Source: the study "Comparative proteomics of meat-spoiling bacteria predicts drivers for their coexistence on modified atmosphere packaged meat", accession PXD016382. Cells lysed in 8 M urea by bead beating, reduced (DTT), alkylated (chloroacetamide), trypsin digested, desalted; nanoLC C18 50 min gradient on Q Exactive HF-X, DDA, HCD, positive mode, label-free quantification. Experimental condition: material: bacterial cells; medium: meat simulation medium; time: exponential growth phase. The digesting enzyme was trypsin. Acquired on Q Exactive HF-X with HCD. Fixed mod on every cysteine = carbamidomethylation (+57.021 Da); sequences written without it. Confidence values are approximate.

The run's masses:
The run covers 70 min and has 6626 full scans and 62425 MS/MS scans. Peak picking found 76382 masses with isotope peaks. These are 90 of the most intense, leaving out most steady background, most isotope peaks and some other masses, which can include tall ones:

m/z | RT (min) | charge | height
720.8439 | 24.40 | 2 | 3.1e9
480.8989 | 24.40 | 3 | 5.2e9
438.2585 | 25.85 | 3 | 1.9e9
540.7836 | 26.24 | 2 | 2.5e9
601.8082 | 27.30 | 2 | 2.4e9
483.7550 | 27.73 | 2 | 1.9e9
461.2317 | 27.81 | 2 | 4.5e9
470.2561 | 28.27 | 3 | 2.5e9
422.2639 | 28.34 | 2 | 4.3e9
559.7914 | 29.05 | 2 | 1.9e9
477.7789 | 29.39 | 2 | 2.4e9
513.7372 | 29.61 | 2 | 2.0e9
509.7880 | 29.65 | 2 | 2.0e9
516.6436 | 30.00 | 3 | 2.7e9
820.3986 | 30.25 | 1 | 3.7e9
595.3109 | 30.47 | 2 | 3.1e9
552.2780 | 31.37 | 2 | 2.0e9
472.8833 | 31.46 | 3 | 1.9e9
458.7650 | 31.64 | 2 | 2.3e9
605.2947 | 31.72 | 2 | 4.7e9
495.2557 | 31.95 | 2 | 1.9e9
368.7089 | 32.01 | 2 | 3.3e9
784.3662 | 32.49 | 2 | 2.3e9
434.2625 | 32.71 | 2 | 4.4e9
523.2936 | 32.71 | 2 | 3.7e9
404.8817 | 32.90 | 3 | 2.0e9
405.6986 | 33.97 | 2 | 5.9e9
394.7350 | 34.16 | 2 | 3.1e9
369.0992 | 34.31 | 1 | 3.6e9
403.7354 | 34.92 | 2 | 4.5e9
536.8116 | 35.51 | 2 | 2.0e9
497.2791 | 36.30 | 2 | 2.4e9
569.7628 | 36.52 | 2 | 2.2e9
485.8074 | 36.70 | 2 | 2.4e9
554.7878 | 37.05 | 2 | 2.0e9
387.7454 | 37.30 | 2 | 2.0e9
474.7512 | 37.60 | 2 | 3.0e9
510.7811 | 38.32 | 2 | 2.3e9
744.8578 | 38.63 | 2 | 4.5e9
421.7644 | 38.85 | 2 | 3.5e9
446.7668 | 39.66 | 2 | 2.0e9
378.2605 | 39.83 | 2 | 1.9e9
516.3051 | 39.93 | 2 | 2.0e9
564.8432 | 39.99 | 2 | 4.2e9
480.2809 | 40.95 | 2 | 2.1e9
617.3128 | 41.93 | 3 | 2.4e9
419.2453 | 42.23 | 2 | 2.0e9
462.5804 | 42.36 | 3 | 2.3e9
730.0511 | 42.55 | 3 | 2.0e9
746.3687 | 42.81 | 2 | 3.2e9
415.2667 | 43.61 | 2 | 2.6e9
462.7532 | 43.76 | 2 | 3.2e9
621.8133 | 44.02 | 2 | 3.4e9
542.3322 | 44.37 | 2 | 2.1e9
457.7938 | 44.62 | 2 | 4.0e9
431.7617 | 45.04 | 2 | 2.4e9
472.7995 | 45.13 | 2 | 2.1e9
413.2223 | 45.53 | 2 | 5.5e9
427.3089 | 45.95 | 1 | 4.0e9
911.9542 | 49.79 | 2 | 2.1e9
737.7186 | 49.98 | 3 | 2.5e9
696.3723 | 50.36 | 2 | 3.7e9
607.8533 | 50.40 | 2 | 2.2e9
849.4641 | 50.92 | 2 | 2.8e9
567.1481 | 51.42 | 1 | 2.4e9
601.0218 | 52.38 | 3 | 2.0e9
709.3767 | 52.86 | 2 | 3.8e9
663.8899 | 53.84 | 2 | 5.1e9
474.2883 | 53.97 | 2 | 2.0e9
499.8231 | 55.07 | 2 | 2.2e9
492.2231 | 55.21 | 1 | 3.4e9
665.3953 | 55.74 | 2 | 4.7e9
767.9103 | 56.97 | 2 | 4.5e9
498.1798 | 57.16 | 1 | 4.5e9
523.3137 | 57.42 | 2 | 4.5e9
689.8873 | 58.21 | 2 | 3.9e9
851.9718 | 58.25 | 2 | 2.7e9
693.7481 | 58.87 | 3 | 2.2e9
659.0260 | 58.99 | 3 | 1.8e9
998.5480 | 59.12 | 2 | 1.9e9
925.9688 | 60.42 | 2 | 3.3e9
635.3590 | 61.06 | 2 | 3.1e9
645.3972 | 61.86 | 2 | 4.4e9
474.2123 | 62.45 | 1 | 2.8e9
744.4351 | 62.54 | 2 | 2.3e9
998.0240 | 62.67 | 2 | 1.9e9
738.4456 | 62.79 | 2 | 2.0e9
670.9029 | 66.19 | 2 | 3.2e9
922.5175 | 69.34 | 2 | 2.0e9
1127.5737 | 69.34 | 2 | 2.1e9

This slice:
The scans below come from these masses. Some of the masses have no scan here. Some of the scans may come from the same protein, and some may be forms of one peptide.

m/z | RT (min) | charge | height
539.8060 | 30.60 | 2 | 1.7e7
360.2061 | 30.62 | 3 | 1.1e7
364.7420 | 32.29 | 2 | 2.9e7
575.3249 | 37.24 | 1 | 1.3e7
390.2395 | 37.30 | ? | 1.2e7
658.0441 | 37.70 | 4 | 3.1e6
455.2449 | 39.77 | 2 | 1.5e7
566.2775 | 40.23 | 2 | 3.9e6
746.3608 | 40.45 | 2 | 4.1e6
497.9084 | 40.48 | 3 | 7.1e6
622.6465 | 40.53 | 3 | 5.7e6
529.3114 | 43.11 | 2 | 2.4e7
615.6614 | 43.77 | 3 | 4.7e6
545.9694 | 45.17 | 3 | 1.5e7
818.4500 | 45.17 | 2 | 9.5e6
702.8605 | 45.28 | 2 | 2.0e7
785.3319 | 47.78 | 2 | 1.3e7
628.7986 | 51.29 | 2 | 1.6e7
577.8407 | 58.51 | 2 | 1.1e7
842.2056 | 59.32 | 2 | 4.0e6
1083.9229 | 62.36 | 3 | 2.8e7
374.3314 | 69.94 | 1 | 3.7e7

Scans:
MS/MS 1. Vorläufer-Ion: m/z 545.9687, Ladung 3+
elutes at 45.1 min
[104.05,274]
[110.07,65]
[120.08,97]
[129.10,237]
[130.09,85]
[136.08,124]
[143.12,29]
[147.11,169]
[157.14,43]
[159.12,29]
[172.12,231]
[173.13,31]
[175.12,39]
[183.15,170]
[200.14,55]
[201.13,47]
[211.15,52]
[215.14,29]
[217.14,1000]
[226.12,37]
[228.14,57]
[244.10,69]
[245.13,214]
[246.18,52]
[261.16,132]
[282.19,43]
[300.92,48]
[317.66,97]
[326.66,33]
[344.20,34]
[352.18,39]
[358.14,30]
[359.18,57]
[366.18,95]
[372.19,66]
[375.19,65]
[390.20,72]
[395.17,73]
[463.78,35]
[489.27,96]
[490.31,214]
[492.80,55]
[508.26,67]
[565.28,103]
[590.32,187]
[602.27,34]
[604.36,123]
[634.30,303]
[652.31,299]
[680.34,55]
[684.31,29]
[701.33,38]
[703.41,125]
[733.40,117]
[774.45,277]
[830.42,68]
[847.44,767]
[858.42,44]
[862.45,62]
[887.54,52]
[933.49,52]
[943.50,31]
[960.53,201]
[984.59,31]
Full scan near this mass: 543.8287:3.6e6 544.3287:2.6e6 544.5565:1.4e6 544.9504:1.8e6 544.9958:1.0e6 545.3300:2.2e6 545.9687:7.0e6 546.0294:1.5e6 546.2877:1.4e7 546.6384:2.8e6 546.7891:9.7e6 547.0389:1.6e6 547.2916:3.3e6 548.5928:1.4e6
Assignments: 147.11 (y1+) | 261.16 (y2+) | 390.20 (y3+) | 489.27 (y4+) | 590.32 (y5+) | 703.41 (y6+) | 774.45 (y7+) | 887.54 (y8+) | 984.59 (y9+) | 492.80 (y9++) | 395.17 (b4+) | 508.26 (b5+) | 565.28 (b6+) | 652.31 (b7+) | 326.66 (b7++) | 375.19 (b8++) | 862.45 (b9+) | 933.49 (b10+) | 129.10 (y1-H2O+) | 130.09 (y1-NH3+) | 372.19 (y3-H2O+) | 634.30 (b7-H2O+) | 317.66 (b7-H2O++) | 366.18 (b8-H2O++) | 282.19 (internal-PIA) | 110.07 (immonium H)
Proposed peptides:
* HGEALGSPIALTVENK [0.99]
Likely co-fragmented peptide: MLNENPFVK (2+), giving 245.13 (b2+) | 246.18 (y2+) | 359.18 (b3+) | 490.31 (y4+) | 602.27 (b5+) | 604.36 (y5+) | 733.40 (y6+) | 847.44 (y7+) | 960.53 (y8+)

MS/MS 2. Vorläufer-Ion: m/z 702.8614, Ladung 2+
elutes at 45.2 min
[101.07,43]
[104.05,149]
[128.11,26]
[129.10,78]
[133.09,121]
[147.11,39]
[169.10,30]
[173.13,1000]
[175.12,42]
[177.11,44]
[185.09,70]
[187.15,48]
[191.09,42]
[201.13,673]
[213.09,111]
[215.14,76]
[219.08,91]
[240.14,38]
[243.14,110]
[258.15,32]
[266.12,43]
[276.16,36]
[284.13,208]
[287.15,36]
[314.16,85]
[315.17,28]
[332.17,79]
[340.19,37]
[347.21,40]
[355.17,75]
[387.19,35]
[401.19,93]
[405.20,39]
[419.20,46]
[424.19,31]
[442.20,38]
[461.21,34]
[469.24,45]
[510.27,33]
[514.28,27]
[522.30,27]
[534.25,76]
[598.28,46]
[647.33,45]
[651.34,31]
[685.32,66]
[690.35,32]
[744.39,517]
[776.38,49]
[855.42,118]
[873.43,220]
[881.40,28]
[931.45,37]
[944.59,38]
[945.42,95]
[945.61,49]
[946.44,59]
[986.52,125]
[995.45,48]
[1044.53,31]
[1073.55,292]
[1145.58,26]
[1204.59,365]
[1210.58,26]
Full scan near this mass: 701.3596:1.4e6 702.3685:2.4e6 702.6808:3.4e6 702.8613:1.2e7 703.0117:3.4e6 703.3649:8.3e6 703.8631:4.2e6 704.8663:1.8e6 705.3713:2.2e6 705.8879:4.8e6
Assignments: 147.11 (y1+) | 276.16 (y2+) | 405.20 (y3+) | 534.25 (y4+) | 647.33 (y5+) | 744.39 (y6+) | 873.43 (y7+) | 986.52 (y8+) | 1073.55 (y9+) | 1204.59 (y10+) | 201.13 (b2+) | 332.17 (b3+) | 419.20 (b4+) | 129.10 (y1-H2O+) | 258.15 (y2-H2O+) | 387.19 (y3-H2O+) | 855.42 (y7-H2O+) | 314.16 (b3-H2O+) | 401.19 (b4-H2O+) | 514.28 (b5-H2O+) | 173.13 (a2+) | 191.09 (internal-MS-CO) | 215.14 (internal-IE-CO) | 219.08 (internal-MS) | 243.14 (internal-IE) | 340.19 (internal-IEP) | 461.21 (internal-MSIE) | 469.24 (internal-EPIE) | 598.28 (internal-PIEEE) | 104.05 (immonium M)
Proposed peptides:
* TVMSIEPIEEEK [0.99]

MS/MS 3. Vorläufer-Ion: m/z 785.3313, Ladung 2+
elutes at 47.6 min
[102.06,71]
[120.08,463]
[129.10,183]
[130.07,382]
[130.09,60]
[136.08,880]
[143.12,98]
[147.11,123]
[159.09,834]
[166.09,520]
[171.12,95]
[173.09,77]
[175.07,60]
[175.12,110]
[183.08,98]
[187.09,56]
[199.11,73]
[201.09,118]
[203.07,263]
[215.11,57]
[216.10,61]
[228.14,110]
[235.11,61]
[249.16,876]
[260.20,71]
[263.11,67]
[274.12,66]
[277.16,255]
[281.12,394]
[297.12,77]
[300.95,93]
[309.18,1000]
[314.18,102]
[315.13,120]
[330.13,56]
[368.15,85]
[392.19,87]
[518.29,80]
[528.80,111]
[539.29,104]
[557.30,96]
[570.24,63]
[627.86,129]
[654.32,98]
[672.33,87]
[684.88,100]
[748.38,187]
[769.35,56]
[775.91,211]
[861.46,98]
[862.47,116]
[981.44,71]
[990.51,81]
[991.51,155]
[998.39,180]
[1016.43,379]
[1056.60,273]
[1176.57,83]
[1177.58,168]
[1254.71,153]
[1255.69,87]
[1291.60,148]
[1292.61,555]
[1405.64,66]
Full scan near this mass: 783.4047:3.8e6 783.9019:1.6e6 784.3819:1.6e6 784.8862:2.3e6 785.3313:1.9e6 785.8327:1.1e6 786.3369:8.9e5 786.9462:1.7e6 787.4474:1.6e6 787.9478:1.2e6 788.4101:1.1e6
Assignments: 166.09 (y1+) | 281.12 (y2+) | 368.15 (y3+) | 201.09 (b2+) | 330.13 (b3+) | 557.30 (b5+) | 672.33 (b6+) | 1016.43 (b9+) | 263.11 (y2-H2O+) | 183.08 (b2-H2O+) | 539.29 (b5-H2O+) | 654.32 (b6-H2O+) | 769.35 (b7-H2O+) | 102.06 (a1+) | 173.09 (a2+) | 120.08 (immonium F) | 159.09 (immonium W)
Proposed peptides:
* EAEKVDDNDWSDF [0.99]
Likely co-fragmented peptide: YLDGEEITEEELK (2+), giving 147.11 (y1+) | 260.20 (y2+) | 277.16 (b2+) | 392.19 (b3+) | 518.29 (y4+) | 748.38 (y6+) | 861.46 (y7+) | 990.51 (y8+) | 1176.57 (y10+) | 1291.60 (y11+)

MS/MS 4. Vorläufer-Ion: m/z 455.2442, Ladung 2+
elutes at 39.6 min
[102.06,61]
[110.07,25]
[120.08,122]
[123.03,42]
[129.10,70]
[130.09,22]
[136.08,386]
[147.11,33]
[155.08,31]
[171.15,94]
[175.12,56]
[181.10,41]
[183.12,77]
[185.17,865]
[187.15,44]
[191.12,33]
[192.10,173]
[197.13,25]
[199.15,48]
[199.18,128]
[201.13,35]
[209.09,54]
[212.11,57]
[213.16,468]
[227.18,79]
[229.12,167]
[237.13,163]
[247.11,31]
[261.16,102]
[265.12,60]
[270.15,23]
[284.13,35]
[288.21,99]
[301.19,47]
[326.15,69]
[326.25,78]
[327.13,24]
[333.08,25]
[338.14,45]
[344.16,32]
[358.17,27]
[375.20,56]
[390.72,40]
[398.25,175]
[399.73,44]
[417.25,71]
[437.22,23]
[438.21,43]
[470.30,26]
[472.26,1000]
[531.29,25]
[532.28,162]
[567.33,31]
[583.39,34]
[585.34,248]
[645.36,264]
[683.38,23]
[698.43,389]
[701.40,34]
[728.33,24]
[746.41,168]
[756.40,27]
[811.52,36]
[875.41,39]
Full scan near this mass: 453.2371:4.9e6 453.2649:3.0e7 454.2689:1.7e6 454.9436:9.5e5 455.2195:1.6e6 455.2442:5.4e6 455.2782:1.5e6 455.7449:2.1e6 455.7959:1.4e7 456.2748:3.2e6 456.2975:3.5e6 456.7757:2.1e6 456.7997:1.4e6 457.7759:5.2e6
Assignments: 175.12 (y1+) | 288.21 (y2+) | 417.25 (y3+) | 532.28 (y4+) | 645.36 (y5+) | 746.41 (y6+) | 265.12 (b2+) | 247.11 (b2-H2O+) | 237.13 (a2+) | 102.06 (immonium E) | 136.08 (immonium Y)
Proposed peptides:
* YTIDEIR [0.99]
Likely co-fragmented peptide: VIILPNNK (2+), giving 147.11 (y1+) | 213.16 (b2+) | 261.16 (y2+) | 326.25 (b3+) | 375.20 (y3+) | 472.26 (y4+) | 585.34 (y5+) | 698.43 (y6+) | 811.52 (y7+)

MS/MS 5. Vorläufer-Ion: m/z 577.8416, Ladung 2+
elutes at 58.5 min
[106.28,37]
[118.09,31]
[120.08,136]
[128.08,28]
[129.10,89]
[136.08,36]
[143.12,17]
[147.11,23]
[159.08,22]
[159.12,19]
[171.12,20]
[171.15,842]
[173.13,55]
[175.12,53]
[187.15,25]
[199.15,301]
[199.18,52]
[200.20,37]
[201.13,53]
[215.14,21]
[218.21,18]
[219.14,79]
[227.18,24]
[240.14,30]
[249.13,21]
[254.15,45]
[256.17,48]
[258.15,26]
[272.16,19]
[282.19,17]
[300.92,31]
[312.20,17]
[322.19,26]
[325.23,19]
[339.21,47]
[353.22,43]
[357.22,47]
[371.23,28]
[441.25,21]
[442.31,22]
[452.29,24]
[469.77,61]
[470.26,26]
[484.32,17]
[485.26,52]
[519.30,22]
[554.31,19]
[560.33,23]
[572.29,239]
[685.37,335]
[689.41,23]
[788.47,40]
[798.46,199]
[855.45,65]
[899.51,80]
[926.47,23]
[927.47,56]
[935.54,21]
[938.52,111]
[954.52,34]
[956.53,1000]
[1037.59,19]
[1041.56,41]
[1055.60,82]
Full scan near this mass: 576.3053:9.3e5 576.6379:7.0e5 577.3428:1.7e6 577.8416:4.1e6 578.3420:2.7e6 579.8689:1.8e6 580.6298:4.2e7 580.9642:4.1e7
Assignments: 175.12 (y1+) | 322.19 (y2+) | 485.26 (y3+) | 572.29 (y4+) | 685.37 (y5+) | 798.46 (y6+) | 899.51 (y7+) | 956.53 (y8+) | 1055.60 (y9+) | 199.15 (b2+) | 256.17 (b3+) | 357.22 (b4+) | 441.25 (y7-H2O++) | 938.52 (y8-H2O+) | 469.77 (y8-H2O++) | 470.26 (y8-NH3++) | 1037.59 (y9-H2O+) | 519.30 (y9-H2O++) | 339.21 (b4-H2O+) | 452.29 (b5-H2O+) | 171.15 (a2+) | 159.08 (internal-GT) | 173.13 (internal-LS-CO) | 187.15 (internal-TL-CO) | 201.13 (internal-LS) | 215.14 (internal-TL) | 227.18 (internal-LL) | 240.14 (internal-VGT-H2O) | 254.15 (internal-GTL-H2O) | 258.15 (internal-VGT) | 272.16 (internal-GTL) | 371.23 (internal-VGTL) | 120.08 (immonium F) | 136.08 (immonium Y)
Proposed peptides:
* VVGTLLSYFR [0.99]

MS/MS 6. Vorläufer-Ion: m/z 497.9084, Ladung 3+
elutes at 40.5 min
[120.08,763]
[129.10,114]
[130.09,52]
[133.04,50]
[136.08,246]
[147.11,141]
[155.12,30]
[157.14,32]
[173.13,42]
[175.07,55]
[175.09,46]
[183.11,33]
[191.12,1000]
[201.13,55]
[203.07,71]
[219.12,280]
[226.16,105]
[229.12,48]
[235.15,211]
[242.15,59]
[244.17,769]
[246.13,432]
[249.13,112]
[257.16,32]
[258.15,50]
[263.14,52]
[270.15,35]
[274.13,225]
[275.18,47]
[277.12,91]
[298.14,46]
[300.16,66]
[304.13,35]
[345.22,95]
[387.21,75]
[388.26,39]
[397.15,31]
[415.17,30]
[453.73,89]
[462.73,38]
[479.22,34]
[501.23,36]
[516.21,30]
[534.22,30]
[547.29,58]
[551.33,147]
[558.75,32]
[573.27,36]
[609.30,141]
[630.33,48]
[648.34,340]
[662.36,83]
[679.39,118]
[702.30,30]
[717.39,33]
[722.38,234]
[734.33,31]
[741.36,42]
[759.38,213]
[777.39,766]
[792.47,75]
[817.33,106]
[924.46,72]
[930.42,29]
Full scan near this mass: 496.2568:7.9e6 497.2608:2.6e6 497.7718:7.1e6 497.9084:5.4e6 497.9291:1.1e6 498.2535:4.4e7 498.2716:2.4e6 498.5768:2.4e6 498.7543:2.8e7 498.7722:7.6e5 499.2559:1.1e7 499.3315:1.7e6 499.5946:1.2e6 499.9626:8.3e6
Assignments: 573.27 (y4+) | 702.30 (y5+) | 817.33 (y6+) | 930.42 (y7+) | 501.23 (y8++) | 558.75 (y9++) | 263.14 (b2+) | 235.15 (a2+) | 133.04 (immonium C(cam)) | 136.08 (immonium Y)
Proposed peptides:
* YVIDAIDETHCR [0.90]

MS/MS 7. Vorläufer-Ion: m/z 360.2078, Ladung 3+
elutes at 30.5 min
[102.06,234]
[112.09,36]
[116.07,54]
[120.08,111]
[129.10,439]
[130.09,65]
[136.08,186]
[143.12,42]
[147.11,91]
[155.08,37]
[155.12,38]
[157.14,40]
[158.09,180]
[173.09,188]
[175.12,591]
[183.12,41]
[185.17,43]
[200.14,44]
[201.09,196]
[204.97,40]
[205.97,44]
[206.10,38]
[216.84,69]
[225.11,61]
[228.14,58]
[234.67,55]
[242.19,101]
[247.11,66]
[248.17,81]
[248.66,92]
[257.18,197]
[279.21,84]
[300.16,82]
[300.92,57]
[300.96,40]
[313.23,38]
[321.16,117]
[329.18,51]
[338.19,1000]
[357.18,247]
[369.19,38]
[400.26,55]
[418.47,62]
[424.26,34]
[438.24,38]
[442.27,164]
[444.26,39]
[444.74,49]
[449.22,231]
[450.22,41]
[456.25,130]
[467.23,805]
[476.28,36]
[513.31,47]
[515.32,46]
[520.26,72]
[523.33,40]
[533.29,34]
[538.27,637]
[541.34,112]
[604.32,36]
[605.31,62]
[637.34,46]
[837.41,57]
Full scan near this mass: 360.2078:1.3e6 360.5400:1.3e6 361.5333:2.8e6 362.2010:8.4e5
Assignments: 175.12 (y1+) | 338.19 (y2+) | 467.23 (y3+) | 538.27 (y4+) | 637.34 (y5+) | 242.19 (b2+) | 313.23 (b3+) | 442.27 (b4+) | 541.34 (b5+) | 158.09 (y1-NH3+) | 321.16 (y2-NH3+) | 449.22 (y3-H2O+) | 225.11 (y3-H2O++) | 520.26 (y4-H2O+) | 424.26 (b4-H2O+) | 523.33 (b5-H2O+) | 173.09 (internal-AE-CO) | 200.14 (internal-KA) | 201.09 (internal-AE) | 300.16 (internal-AEV) | 329.18 (internal-KAE) | 102.06 (immonium E) | 112.09 (immonium R-NH3) | 136.08 (immonium Y)
Proposed peptides:
* LKAEVAEYR [0.98]

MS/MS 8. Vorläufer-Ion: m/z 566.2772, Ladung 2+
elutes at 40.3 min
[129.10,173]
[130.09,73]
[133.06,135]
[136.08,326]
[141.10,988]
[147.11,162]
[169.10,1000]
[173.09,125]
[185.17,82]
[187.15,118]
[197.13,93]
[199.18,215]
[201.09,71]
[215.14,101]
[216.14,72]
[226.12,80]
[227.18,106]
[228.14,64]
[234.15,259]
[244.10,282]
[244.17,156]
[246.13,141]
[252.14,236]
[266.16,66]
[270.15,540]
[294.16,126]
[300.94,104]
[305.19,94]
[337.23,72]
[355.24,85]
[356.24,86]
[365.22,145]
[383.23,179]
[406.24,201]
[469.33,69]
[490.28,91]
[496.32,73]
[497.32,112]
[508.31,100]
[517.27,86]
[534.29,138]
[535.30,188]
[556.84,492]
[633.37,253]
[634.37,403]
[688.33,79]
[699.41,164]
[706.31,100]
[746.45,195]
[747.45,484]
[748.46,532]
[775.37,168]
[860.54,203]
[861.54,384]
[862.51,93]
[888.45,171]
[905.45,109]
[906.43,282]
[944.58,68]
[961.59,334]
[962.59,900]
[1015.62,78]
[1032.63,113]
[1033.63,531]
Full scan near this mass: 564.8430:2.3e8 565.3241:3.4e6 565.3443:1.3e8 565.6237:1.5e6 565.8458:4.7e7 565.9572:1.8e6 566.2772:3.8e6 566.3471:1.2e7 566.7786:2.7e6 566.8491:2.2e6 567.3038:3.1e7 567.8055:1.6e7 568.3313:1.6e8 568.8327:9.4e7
Assignments: 147.11 (y1+) | 234.15 (y2+) | 688.33 (y6+) | 775.37 (y7+) | 888.45 (y8+) | 244.10 (b2+) | 129.10 (y1-H2O+) | 130.09 (y1-NH3+) | 136.08 (immonium Y)
Proposed peptides:
* DQLSGFSYSK [0.90]

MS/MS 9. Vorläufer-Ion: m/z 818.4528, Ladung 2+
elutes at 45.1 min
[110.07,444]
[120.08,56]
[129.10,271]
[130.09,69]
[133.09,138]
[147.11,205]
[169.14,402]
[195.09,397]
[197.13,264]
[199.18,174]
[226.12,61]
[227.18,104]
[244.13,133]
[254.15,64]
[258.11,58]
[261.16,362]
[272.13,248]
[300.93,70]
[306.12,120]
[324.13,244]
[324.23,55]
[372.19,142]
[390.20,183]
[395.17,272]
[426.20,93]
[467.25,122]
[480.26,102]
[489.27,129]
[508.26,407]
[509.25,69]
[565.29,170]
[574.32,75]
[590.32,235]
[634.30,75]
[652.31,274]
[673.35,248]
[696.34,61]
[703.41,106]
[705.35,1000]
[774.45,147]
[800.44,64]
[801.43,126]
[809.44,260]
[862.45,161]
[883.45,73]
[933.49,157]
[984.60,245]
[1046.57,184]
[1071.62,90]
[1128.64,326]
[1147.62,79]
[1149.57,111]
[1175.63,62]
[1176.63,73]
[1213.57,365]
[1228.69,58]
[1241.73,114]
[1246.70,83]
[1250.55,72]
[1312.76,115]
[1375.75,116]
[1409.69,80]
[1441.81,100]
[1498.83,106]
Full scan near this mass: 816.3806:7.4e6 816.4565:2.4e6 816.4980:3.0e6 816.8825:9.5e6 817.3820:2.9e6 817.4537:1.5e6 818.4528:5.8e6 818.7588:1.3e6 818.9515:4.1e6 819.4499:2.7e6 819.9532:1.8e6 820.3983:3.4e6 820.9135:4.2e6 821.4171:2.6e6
The same neutral mass as scan 1, in a different charge state and at about the same time. The peaks in common include scan 1's b10+, y1+, y2+, y3+, y4+, y5+, y6+ and y7+.
Assignments: 147.11 (y1+) | 261.16 (y2+) | 390.20 (y3+) | 489.27 (y4+) | 590.32 (y5+) | 703.41 (y6+) | 774.45 (y7+) | 1071.62 (y10+) | 1128.64 (y11+) | 1241.73 (y12+) | 1312.76 (y13+) | 1441.81 (y14+) | 1498.83 (y15+) | 195.09 (b2+) | 324.13 (b3+) | 395.17 (b4+) | 508.26 (b5+) | 652.31 (b7+) | 862.45 (b9+) | 933.49 (b10+) | 467.25 (b10++) | 1046.57 (b11+) | 1147.62 (b12+) | 574.32 (b12++) | 1246.70 (b13+) | 1375.75 (b14+) | 129.10 (y1-H2O+) | 130.09 (y1-NH3+) | 244.13 (y2-NH3+) | 372.19 (y3-H2O+) | 306.12 (b3-H2O+) | 1228.69 (b13-H2O+) | 480.26 (a5+) | 809.44 (parent-H2O++) | 258.11 (internal-GEA) | 110.07 (immonium H)
Proposed peptides:
* HGEALGSPIALTVENK [0.99]

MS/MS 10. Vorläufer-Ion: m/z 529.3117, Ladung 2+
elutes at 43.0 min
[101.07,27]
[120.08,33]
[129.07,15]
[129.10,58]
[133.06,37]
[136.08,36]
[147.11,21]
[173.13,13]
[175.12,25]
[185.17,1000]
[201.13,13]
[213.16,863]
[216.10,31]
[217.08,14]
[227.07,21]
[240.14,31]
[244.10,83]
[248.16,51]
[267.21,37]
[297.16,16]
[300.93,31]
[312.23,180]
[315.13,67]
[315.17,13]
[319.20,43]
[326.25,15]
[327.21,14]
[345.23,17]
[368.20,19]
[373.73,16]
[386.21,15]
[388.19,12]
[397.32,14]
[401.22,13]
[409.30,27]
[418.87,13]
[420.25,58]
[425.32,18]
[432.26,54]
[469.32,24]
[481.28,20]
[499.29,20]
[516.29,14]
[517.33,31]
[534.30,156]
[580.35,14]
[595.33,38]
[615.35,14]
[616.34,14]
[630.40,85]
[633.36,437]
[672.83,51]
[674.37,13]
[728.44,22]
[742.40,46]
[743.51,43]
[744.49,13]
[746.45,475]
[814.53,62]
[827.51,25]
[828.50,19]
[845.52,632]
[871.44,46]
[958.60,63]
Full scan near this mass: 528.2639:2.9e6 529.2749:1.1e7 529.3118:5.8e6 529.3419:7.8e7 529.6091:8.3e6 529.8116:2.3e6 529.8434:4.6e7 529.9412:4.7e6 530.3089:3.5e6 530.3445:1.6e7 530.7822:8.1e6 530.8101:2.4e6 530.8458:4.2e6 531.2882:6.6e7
Assignments: 175.12 (y1+) | 345.23 (y3+) | 630.40 (y6+) | 814.53 (y8+) | 244.10 (b2+) | 315.13 (b3+) | 227.07 (b2-NH3+) | 216.10 (a2+) | 101.07 (immonium Q)
Proposed peptides:
* DQAIITAGIR [0.90]
Likely co-fragmented peptide: VLVIVNTATK (2+), giving 147.11 (y1+) | 213.16 (b2+) | 248.16 (y2+) | 312.23 (b3+) | 319.20 (y3+) | 420.25 (y4+) | 425.32 (b4+) | 534.30 (y5+) | 633.36 (y6+) | 746.45 (y7+) | 845.52 (y8+) | 958.60 (y9+)

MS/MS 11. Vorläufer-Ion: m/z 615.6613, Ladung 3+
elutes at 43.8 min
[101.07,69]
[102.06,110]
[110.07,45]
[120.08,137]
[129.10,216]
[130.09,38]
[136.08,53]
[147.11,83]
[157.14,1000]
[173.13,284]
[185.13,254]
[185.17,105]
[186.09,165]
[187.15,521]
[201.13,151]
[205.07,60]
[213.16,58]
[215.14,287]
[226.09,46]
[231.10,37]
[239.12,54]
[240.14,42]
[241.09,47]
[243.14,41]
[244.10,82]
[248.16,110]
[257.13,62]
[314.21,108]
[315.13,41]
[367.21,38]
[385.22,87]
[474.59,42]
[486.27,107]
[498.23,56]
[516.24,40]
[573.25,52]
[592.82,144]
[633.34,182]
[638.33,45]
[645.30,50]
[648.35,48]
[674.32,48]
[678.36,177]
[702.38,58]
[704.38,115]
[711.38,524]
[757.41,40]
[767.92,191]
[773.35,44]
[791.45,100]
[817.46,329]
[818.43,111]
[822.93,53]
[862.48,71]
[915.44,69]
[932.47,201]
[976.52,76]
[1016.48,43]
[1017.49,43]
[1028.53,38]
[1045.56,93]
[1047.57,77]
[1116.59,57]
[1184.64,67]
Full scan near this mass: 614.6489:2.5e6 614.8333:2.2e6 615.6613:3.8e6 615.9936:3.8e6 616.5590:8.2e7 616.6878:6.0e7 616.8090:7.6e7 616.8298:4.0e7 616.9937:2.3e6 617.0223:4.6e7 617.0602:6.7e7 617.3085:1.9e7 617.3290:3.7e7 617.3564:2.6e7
Assignments: 1184.64 (y10+) | 592.82 (y10++) | 757.41 (y13++) | 822.93 (y14++) | 201.13 (b2+) | 173.13 (a2+) | 101.07 (immonium Q) | 102.06 (immonium E)
Proposed peptides:
* TVMSIEPIEEEKVGQR [0.60]
Likely co-fragmented peptide: AIEEKEFQENEALNNAFTHTK (4+), giving 147.11 (y1+) | 185.13 (b2+) | 248.16 (y2+) | 385.22 (y3+) | 486.27 (y4+) | 633.34 (y5+) | 704.38 (y6+) | 818.43 (y7+) | 932.47 (y8+) | 1045.56 (y9+) | 1116.59 (y10+)

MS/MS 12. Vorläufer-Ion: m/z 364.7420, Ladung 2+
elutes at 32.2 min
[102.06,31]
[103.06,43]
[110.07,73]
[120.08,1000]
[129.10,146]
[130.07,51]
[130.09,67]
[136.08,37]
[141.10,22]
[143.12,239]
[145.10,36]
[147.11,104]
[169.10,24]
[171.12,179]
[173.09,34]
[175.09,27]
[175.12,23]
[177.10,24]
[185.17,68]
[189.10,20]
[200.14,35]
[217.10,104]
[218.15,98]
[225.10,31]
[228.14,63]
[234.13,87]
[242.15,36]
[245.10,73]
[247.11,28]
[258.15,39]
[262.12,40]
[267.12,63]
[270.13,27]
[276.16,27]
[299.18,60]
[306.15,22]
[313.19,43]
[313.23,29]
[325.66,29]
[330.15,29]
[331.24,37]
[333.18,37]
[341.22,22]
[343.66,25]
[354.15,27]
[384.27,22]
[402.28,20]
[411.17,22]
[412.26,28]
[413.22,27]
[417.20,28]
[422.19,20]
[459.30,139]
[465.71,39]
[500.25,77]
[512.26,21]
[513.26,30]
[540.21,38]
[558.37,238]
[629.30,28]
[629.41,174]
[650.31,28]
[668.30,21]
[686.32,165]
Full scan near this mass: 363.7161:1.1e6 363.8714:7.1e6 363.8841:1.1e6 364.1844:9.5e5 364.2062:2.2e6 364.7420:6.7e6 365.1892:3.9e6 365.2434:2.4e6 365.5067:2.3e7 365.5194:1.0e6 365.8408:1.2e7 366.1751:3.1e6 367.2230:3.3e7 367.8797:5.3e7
Assignments: 147.11 (y1+) | 218.15 (y2+) | 331.24 (y3+) | 402.28 (y4+) | 459.30 (y5+) | 558.37 (y6+) | 629.41 (y7+) | 171.12 (b2+) | 129.10 (y1-H2O+) | 130.09 (y1-NH3+) | 200.14 (y2-H2O+) | 313.23 (y3-H2O+) | 143.12 (a2+) | 228.14 (internal-AVG) | 242.15 (internal-GAI) | 299.18 (internal-AVGA) | 313.19 (internal-GAIA) | 341.22 (internal-VGAI)
Proposed peptides:
* VAVGAIAK [0.99]
Likely co-fragmented peptide: FNFGESHEK (3+), giving 262.12 (b2+) | 276.16 (y2+) | 413.22 (y3+) | 500.25 (y4+) | 629.30 (y5+) | 686.32 (y6+)

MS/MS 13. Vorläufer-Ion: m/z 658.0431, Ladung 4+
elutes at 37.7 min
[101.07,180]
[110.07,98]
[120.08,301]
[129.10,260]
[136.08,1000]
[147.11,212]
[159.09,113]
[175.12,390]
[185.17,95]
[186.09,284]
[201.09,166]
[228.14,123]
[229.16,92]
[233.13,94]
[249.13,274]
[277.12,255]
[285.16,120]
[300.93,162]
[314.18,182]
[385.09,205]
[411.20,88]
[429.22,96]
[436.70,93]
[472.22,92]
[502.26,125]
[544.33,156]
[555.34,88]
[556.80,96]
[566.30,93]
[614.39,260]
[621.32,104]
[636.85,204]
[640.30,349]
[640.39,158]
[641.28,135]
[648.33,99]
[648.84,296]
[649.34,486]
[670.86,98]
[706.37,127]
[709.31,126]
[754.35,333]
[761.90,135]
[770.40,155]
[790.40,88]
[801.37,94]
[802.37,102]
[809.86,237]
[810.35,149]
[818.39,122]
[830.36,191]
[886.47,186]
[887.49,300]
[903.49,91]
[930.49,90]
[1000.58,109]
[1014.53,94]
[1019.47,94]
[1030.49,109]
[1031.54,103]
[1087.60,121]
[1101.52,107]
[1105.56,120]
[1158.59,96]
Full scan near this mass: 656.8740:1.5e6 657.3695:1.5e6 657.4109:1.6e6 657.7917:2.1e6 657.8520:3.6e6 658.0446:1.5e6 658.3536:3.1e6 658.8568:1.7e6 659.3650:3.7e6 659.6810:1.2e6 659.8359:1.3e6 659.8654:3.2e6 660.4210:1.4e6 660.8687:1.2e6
Assignments: 147.11 (y1+) | 566.30 (y5+) | 818.39 (y7+) | 1019.47 (y9+) | 640.30 (y11++) | 754.35 (y14++) | 472.22 (b4+) | 830.36 (b7+) | 129.10 (y1-H2O+) | 801.37 (y7-NH3+) | 809.86 (y15-NH3++) | 641.28 (b5-NH3+) | 101.07 (immonium Q) | 110.07 (immonium H) | 120.08 (immonium F) | 136.08 (immonium Y) | 159.09 (immonium W) | 802.37 (y7-NH3+ isotope)
Proposed peptides:
* KNNDWN(+0.98)GYQGGNPYSNHDFGNTK selected as M+1 [0.75]

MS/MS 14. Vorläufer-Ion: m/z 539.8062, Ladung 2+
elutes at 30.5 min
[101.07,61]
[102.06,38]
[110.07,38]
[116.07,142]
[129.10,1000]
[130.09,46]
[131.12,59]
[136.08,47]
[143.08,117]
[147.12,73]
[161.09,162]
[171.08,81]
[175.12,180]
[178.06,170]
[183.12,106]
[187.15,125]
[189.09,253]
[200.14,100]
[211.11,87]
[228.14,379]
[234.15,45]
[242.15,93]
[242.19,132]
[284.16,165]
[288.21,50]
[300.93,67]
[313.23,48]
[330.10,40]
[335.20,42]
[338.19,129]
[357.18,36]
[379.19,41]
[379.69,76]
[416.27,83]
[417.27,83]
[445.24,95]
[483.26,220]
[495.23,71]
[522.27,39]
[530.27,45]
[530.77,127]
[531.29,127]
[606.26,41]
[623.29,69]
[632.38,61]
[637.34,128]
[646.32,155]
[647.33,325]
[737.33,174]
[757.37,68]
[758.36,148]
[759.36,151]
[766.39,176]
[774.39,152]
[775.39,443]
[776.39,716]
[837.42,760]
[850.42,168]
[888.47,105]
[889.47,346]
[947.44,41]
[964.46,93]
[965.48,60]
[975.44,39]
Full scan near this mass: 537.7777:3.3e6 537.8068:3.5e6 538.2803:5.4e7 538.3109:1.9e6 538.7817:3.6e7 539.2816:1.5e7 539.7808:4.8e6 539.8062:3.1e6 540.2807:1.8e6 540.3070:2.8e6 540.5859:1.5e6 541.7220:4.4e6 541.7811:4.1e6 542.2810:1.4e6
The same neutral mass as scan 7, in a different charge state and at about the same time. The peaks in common include scan 7's b2+, b3+, y1+, y2+ and y5+.
Assignments: 175.12 (y1+) | 338.19 (y2+) | 637.34 (y5+) | 766.39 (y6+) | 837.42 (y7+) | 483.26 (y8++) | 242.19 (b2+) | 313.23 (b3+) | 531.29 (parent-NH3++) | 102.06 (immonium E) | 136.08 (immonium Y)
Proposed peptides:
* LKAEVAEYR [0.99]
Likely co-fragmented peptide: LNLNQCTSK (2+), giving 147.12 (y1+) | 228.14 (b2+) | 234.15 (y2+) | 335.20 (y3+) | 495.23 (y4+) | 623.29 (y5+) | 737.33 (y6+) | 850.42 (y7+) | 964.46 (y8+)

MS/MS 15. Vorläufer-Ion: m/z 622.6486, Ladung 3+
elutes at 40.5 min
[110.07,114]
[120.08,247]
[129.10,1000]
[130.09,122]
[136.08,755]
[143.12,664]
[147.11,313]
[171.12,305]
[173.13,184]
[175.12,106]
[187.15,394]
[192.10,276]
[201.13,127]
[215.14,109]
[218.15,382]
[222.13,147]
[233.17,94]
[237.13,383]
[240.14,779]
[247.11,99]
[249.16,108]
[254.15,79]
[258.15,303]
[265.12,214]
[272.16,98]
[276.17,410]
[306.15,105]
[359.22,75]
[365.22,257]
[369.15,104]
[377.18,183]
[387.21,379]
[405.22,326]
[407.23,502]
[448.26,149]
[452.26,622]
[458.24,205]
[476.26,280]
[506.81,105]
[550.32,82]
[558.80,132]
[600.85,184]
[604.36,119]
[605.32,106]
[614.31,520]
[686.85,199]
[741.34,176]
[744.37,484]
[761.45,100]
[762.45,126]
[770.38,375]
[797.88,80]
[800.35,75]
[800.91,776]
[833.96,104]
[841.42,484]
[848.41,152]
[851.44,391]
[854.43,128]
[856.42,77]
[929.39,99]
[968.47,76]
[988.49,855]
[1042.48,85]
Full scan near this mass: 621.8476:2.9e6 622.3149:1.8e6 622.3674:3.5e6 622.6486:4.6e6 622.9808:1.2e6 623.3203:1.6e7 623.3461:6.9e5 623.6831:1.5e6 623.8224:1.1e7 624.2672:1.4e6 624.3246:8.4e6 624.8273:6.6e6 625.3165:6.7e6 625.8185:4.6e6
Assignments: 175.12 (y1+) | 686.85 (y12++) | 744.37 (y13++) | 800.91 (y14++) | 851.44 (y15++) | 265.12 (b2+) | 770.38 (y7-H2O+) | 247.11 (b2-H2O+) | 237.13 (a2+) | 136.08 (immonium Y)
Proposed peptides:
* YTIDEIREGSENSPVR selected as M+1 [0.90]

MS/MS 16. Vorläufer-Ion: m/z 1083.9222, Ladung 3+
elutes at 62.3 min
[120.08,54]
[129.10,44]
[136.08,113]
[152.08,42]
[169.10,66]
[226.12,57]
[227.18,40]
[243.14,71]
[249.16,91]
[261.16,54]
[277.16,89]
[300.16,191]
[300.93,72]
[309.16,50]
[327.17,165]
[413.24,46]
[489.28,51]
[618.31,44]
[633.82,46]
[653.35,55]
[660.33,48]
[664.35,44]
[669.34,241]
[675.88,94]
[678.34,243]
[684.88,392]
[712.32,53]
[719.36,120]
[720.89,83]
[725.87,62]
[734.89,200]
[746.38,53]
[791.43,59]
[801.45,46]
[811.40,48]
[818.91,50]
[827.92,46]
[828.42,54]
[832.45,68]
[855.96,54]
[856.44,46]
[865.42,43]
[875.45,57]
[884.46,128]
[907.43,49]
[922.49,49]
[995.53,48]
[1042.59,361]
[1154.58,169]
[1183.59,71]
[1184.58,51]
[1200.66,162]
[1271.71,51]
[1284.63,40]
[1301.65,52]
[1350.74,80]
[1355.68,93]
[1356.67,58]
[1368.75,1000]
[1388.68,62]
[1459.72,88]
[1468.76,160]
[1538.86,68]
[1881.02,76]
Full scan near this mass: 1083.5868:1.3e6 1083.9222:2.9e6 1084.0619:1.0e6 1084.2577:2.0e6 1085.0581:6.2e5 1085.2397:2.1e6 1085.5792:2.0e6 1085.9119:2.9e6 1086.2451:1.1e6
Assignments: 261.16 (y2+) | 489.28 (y4+) | 618.31 (y5+) | 719.36 (y6+) | 832.45 (y7+) | 1042.59 (y9+) | 1200.66 (y11+) | 1271.71 (y12+) | 1368.75 (y13+) | 684.88 (y13++) | 1538.86 (y15+) | 277.16 (b2+) | 1183.59 (b12+) | 1284.63 (b13+) | 1355.68 (b14+) | 678.34 (b14++) | 1468.76 (b15+) | 734.89 (b15++) | 791.43 (b16++) | 884.46 (b18++) | 1881.02 (b19+) | 129.10 (y1-H2O+) | 1350.74 (y13-H2O+) | 675.88 (y13-H2O++) | 633.82 (b13-H2O++) | 669.34 (b14-H2O++) | 725.87 (b15-H2O++) | 875.45 (b18-H2O++) | 249.16 (a2+) | 169.10 (internal-PA) | 226.12 (internal-PAG) | 227.18 (internal-II) | 243.14 (internal-IE) | 300.16 (internal-IEG) | 327.17 (internal-PAGT) | 413.24 (internal-IIEG) | 136.08 (immonium Y)
Proposed peptides:
* YLTAGESHGPGLTAIIEGLPAGTPLLTEDINK selected as M+1 [0.99]

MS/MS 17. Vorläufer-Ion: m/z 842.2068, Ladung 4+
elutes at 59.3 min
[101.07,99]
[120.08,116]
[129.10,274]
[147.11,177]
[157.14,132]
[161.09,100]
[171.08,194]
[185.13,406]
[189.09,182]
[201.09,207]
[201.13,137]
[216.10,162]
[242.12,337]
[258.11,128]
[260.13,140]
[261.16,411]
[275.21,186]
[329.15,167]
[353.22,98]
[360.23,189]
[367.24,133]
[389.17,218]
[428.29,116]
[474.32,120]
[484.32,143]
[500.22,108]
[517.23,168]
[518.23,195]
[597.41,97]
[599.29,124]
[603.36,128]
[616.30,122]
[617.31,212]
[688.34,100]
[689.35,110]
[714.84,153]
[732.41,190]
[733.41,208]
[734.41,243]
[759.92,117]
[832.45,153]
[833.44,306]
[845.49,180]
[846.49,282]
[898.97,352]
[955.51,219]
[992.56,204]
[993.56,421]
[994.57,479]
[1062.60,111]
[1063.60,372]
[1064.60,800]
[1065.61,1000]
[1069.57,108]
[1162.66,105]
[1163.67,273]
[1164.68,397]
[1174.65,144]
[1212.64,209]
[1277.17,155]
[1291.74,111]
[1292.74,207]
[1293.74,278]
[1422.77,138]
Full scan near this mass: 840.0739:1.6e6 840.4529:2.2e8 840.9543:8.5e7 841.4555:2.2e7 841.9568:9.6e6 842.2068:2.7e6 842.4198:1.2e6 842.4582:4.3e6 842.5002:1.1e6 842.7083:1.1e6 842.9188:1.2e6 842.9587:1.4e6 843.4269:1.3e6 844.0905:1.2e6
Assignments: 147.11 (y1+) | 275.21 (y2+) | 734.41 (y7+) | 1174.65 (y11+) | 759.92 (y14++) | 833.44 (y15++) | 898.97 (y16++) | 955.51 (y17++) | 1069.57 (y19++) | 1212.64 (y22++) | 1277.17 (y23++) | 185.13 (b2+) | 484.32 (b5+) | 597.41 (b6+) | 129.10 (y1-H2O+) | 353.22 (b4-H2O+) | 157.14 (a2+) | 101.07 (immonium Q) | 120.08 (immonium F)
Proposed peptides:
* LAVSLLSQEGTQDLIMFTDKPTELSSAVDKK selected as M+1 [0.90]

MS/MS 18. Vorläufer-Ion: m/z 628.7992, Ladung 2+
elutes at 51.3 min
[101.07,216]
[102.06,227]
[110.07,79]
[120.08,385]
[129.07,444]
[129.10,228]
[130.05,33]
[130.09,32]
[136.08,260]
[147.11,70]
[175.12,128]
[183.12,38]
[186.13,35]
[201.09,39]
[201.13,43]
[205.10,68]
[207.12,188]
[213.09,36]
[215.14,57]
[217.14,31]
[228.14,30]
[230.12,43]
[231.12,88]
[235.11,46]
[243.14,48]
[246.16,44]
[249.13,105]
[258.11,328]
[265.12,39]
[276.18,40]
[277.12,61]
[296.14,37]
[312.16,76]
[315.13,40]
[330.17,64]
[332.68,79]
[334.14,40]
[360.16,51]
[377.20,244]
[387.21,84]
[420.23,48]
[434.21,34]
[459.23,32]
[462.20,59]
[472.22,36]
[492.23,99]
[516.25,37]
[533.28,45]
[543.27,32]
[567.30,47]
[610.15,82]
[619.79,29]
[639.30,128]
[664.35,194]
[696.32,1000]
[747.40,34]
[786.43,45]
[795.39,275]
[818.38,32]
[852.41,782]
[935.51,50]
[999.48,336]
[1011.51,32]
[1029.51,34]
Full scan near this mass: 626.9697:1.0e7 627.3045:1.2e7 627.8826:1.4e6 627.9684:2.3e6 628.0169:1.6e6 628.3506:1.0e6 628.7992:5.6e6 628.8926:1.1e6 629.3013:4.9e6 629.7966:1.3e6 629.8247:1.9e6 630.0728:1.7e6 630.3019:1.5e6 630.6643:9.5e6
Assignments: 175.12 (y1+) | 246.16 (y2+) | 377.20 (y3+) | 492.23 (y4+) | 639.30 (y5+) | 696.32 (y6+) | 795.39 (y7+) | 852.41 (y8+) | 999.48 (y9+) | 129.07 (b2+) | 258.11 (b3+) | 462.20 (b5+) | 543.27 (b6-H2O+) | 101.07 (a2+) | 230.12 (a3+) | 434.21 (a5+) | 619.79 (parent-H2O++) | 201.09 (internal-AE) | 205.10 (internal-FG) | 249.13 (internal-EF-CO) | 277.12 (internal-EF) | 334.14 (internal-EFG) | 102.06 (immonium E) | 120.08 (immonium F)
Proposed peptides:
* GAEFGVGFDMAR [0.99]

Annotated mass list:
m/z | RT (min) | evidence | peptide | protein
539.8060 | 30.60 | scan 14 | LKAEVAEYR | aroC
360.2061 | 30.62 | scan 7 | LKAEVAEYR | aroC
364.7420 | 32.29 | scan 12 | VAVGAIAK | aroC
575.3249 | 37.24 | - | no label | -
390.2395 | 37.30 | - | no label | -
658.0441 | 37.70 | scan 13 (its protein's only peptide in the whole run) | KNNDWN(+0.98)GYQGGNPYSNHDFGNTK selected as M+1 (uncertain) | PspC domain-containing protein (A0AAW9K675), if the peptide is right (rests on one peptide)
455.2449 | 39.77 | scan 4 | YTIDEIR | aroC
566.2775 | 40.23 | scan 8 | DQLSGFSYSK | DUF3284 domain-containing protein (A0AAW9JQB2)
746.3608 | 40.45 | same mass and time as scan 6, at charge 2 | YVIDAIDETHCR | DUF3284 domain-containing protein (A0AAW9JQB2)
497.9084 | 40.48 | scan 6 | YVIDAIDETHCR | DUF3284 domain-containing protein (A0AAW9JQB2)
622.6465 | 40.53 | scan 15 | YTIDEIREGSENSPVR selected as M+1 | aroC
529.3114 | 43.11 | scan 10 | DQAIITAGIR | aroC
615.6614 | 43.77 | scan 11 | TVMSIEPIEEEKVGQR (uncertain) | aroC, if the peptide is right
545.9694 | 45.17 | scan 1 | HGEALGSPIALTVENK | aroC
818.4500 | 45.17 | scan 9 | HGEALGSPIALTVENK | aroC
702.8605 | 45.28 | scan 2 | TVMSIEPIEEEK | aroC
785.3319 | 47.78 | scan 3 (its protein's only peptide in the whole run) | EAEKVDDNDWSDF | PspC domain-containing protein (A0AAW9K675) (rests on one peptide)
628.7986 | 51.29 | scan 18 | GAEFGVGFDMAR | aroC
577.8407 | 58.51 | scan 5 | VVGTLLSYFR | DUF3284 domain-containing protein (A0AAW9JQB2)
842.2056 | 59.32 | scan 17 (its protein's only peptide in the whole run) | LAVSLLSQEGTQDLIMFTDKPTELSSAVDKK selected as M+1 | DUF695 domain-containing protein (A0AAW9K513) (rests on one peptide)
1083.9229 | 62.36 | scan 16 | YLTAGESHGPGLTAIIEGLPAGTPLLTEDINK selected as M+1 | aroC
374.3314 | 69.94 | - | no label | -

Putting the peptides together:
- Scans 1, 2, 4, 7, 9, 10, 12, 14, 15, 16 and 18: 9 peptides of Chorismate synthase (aroC, A0AAW9K5P3). These scans cover residues 3-34, 54-79, 86-97, 140-147, 175-190, 255-266 and 374-382 of its 388 residues. Scan 11 may belong here too.
- Scans 5, 6 and 8: 3 peptides of DUF3284 domain-containing protein (RAK27_08280, A0AAW9JQB2). These scans cover residues 37-46, 82-93 and 113-122 of its 136 residues.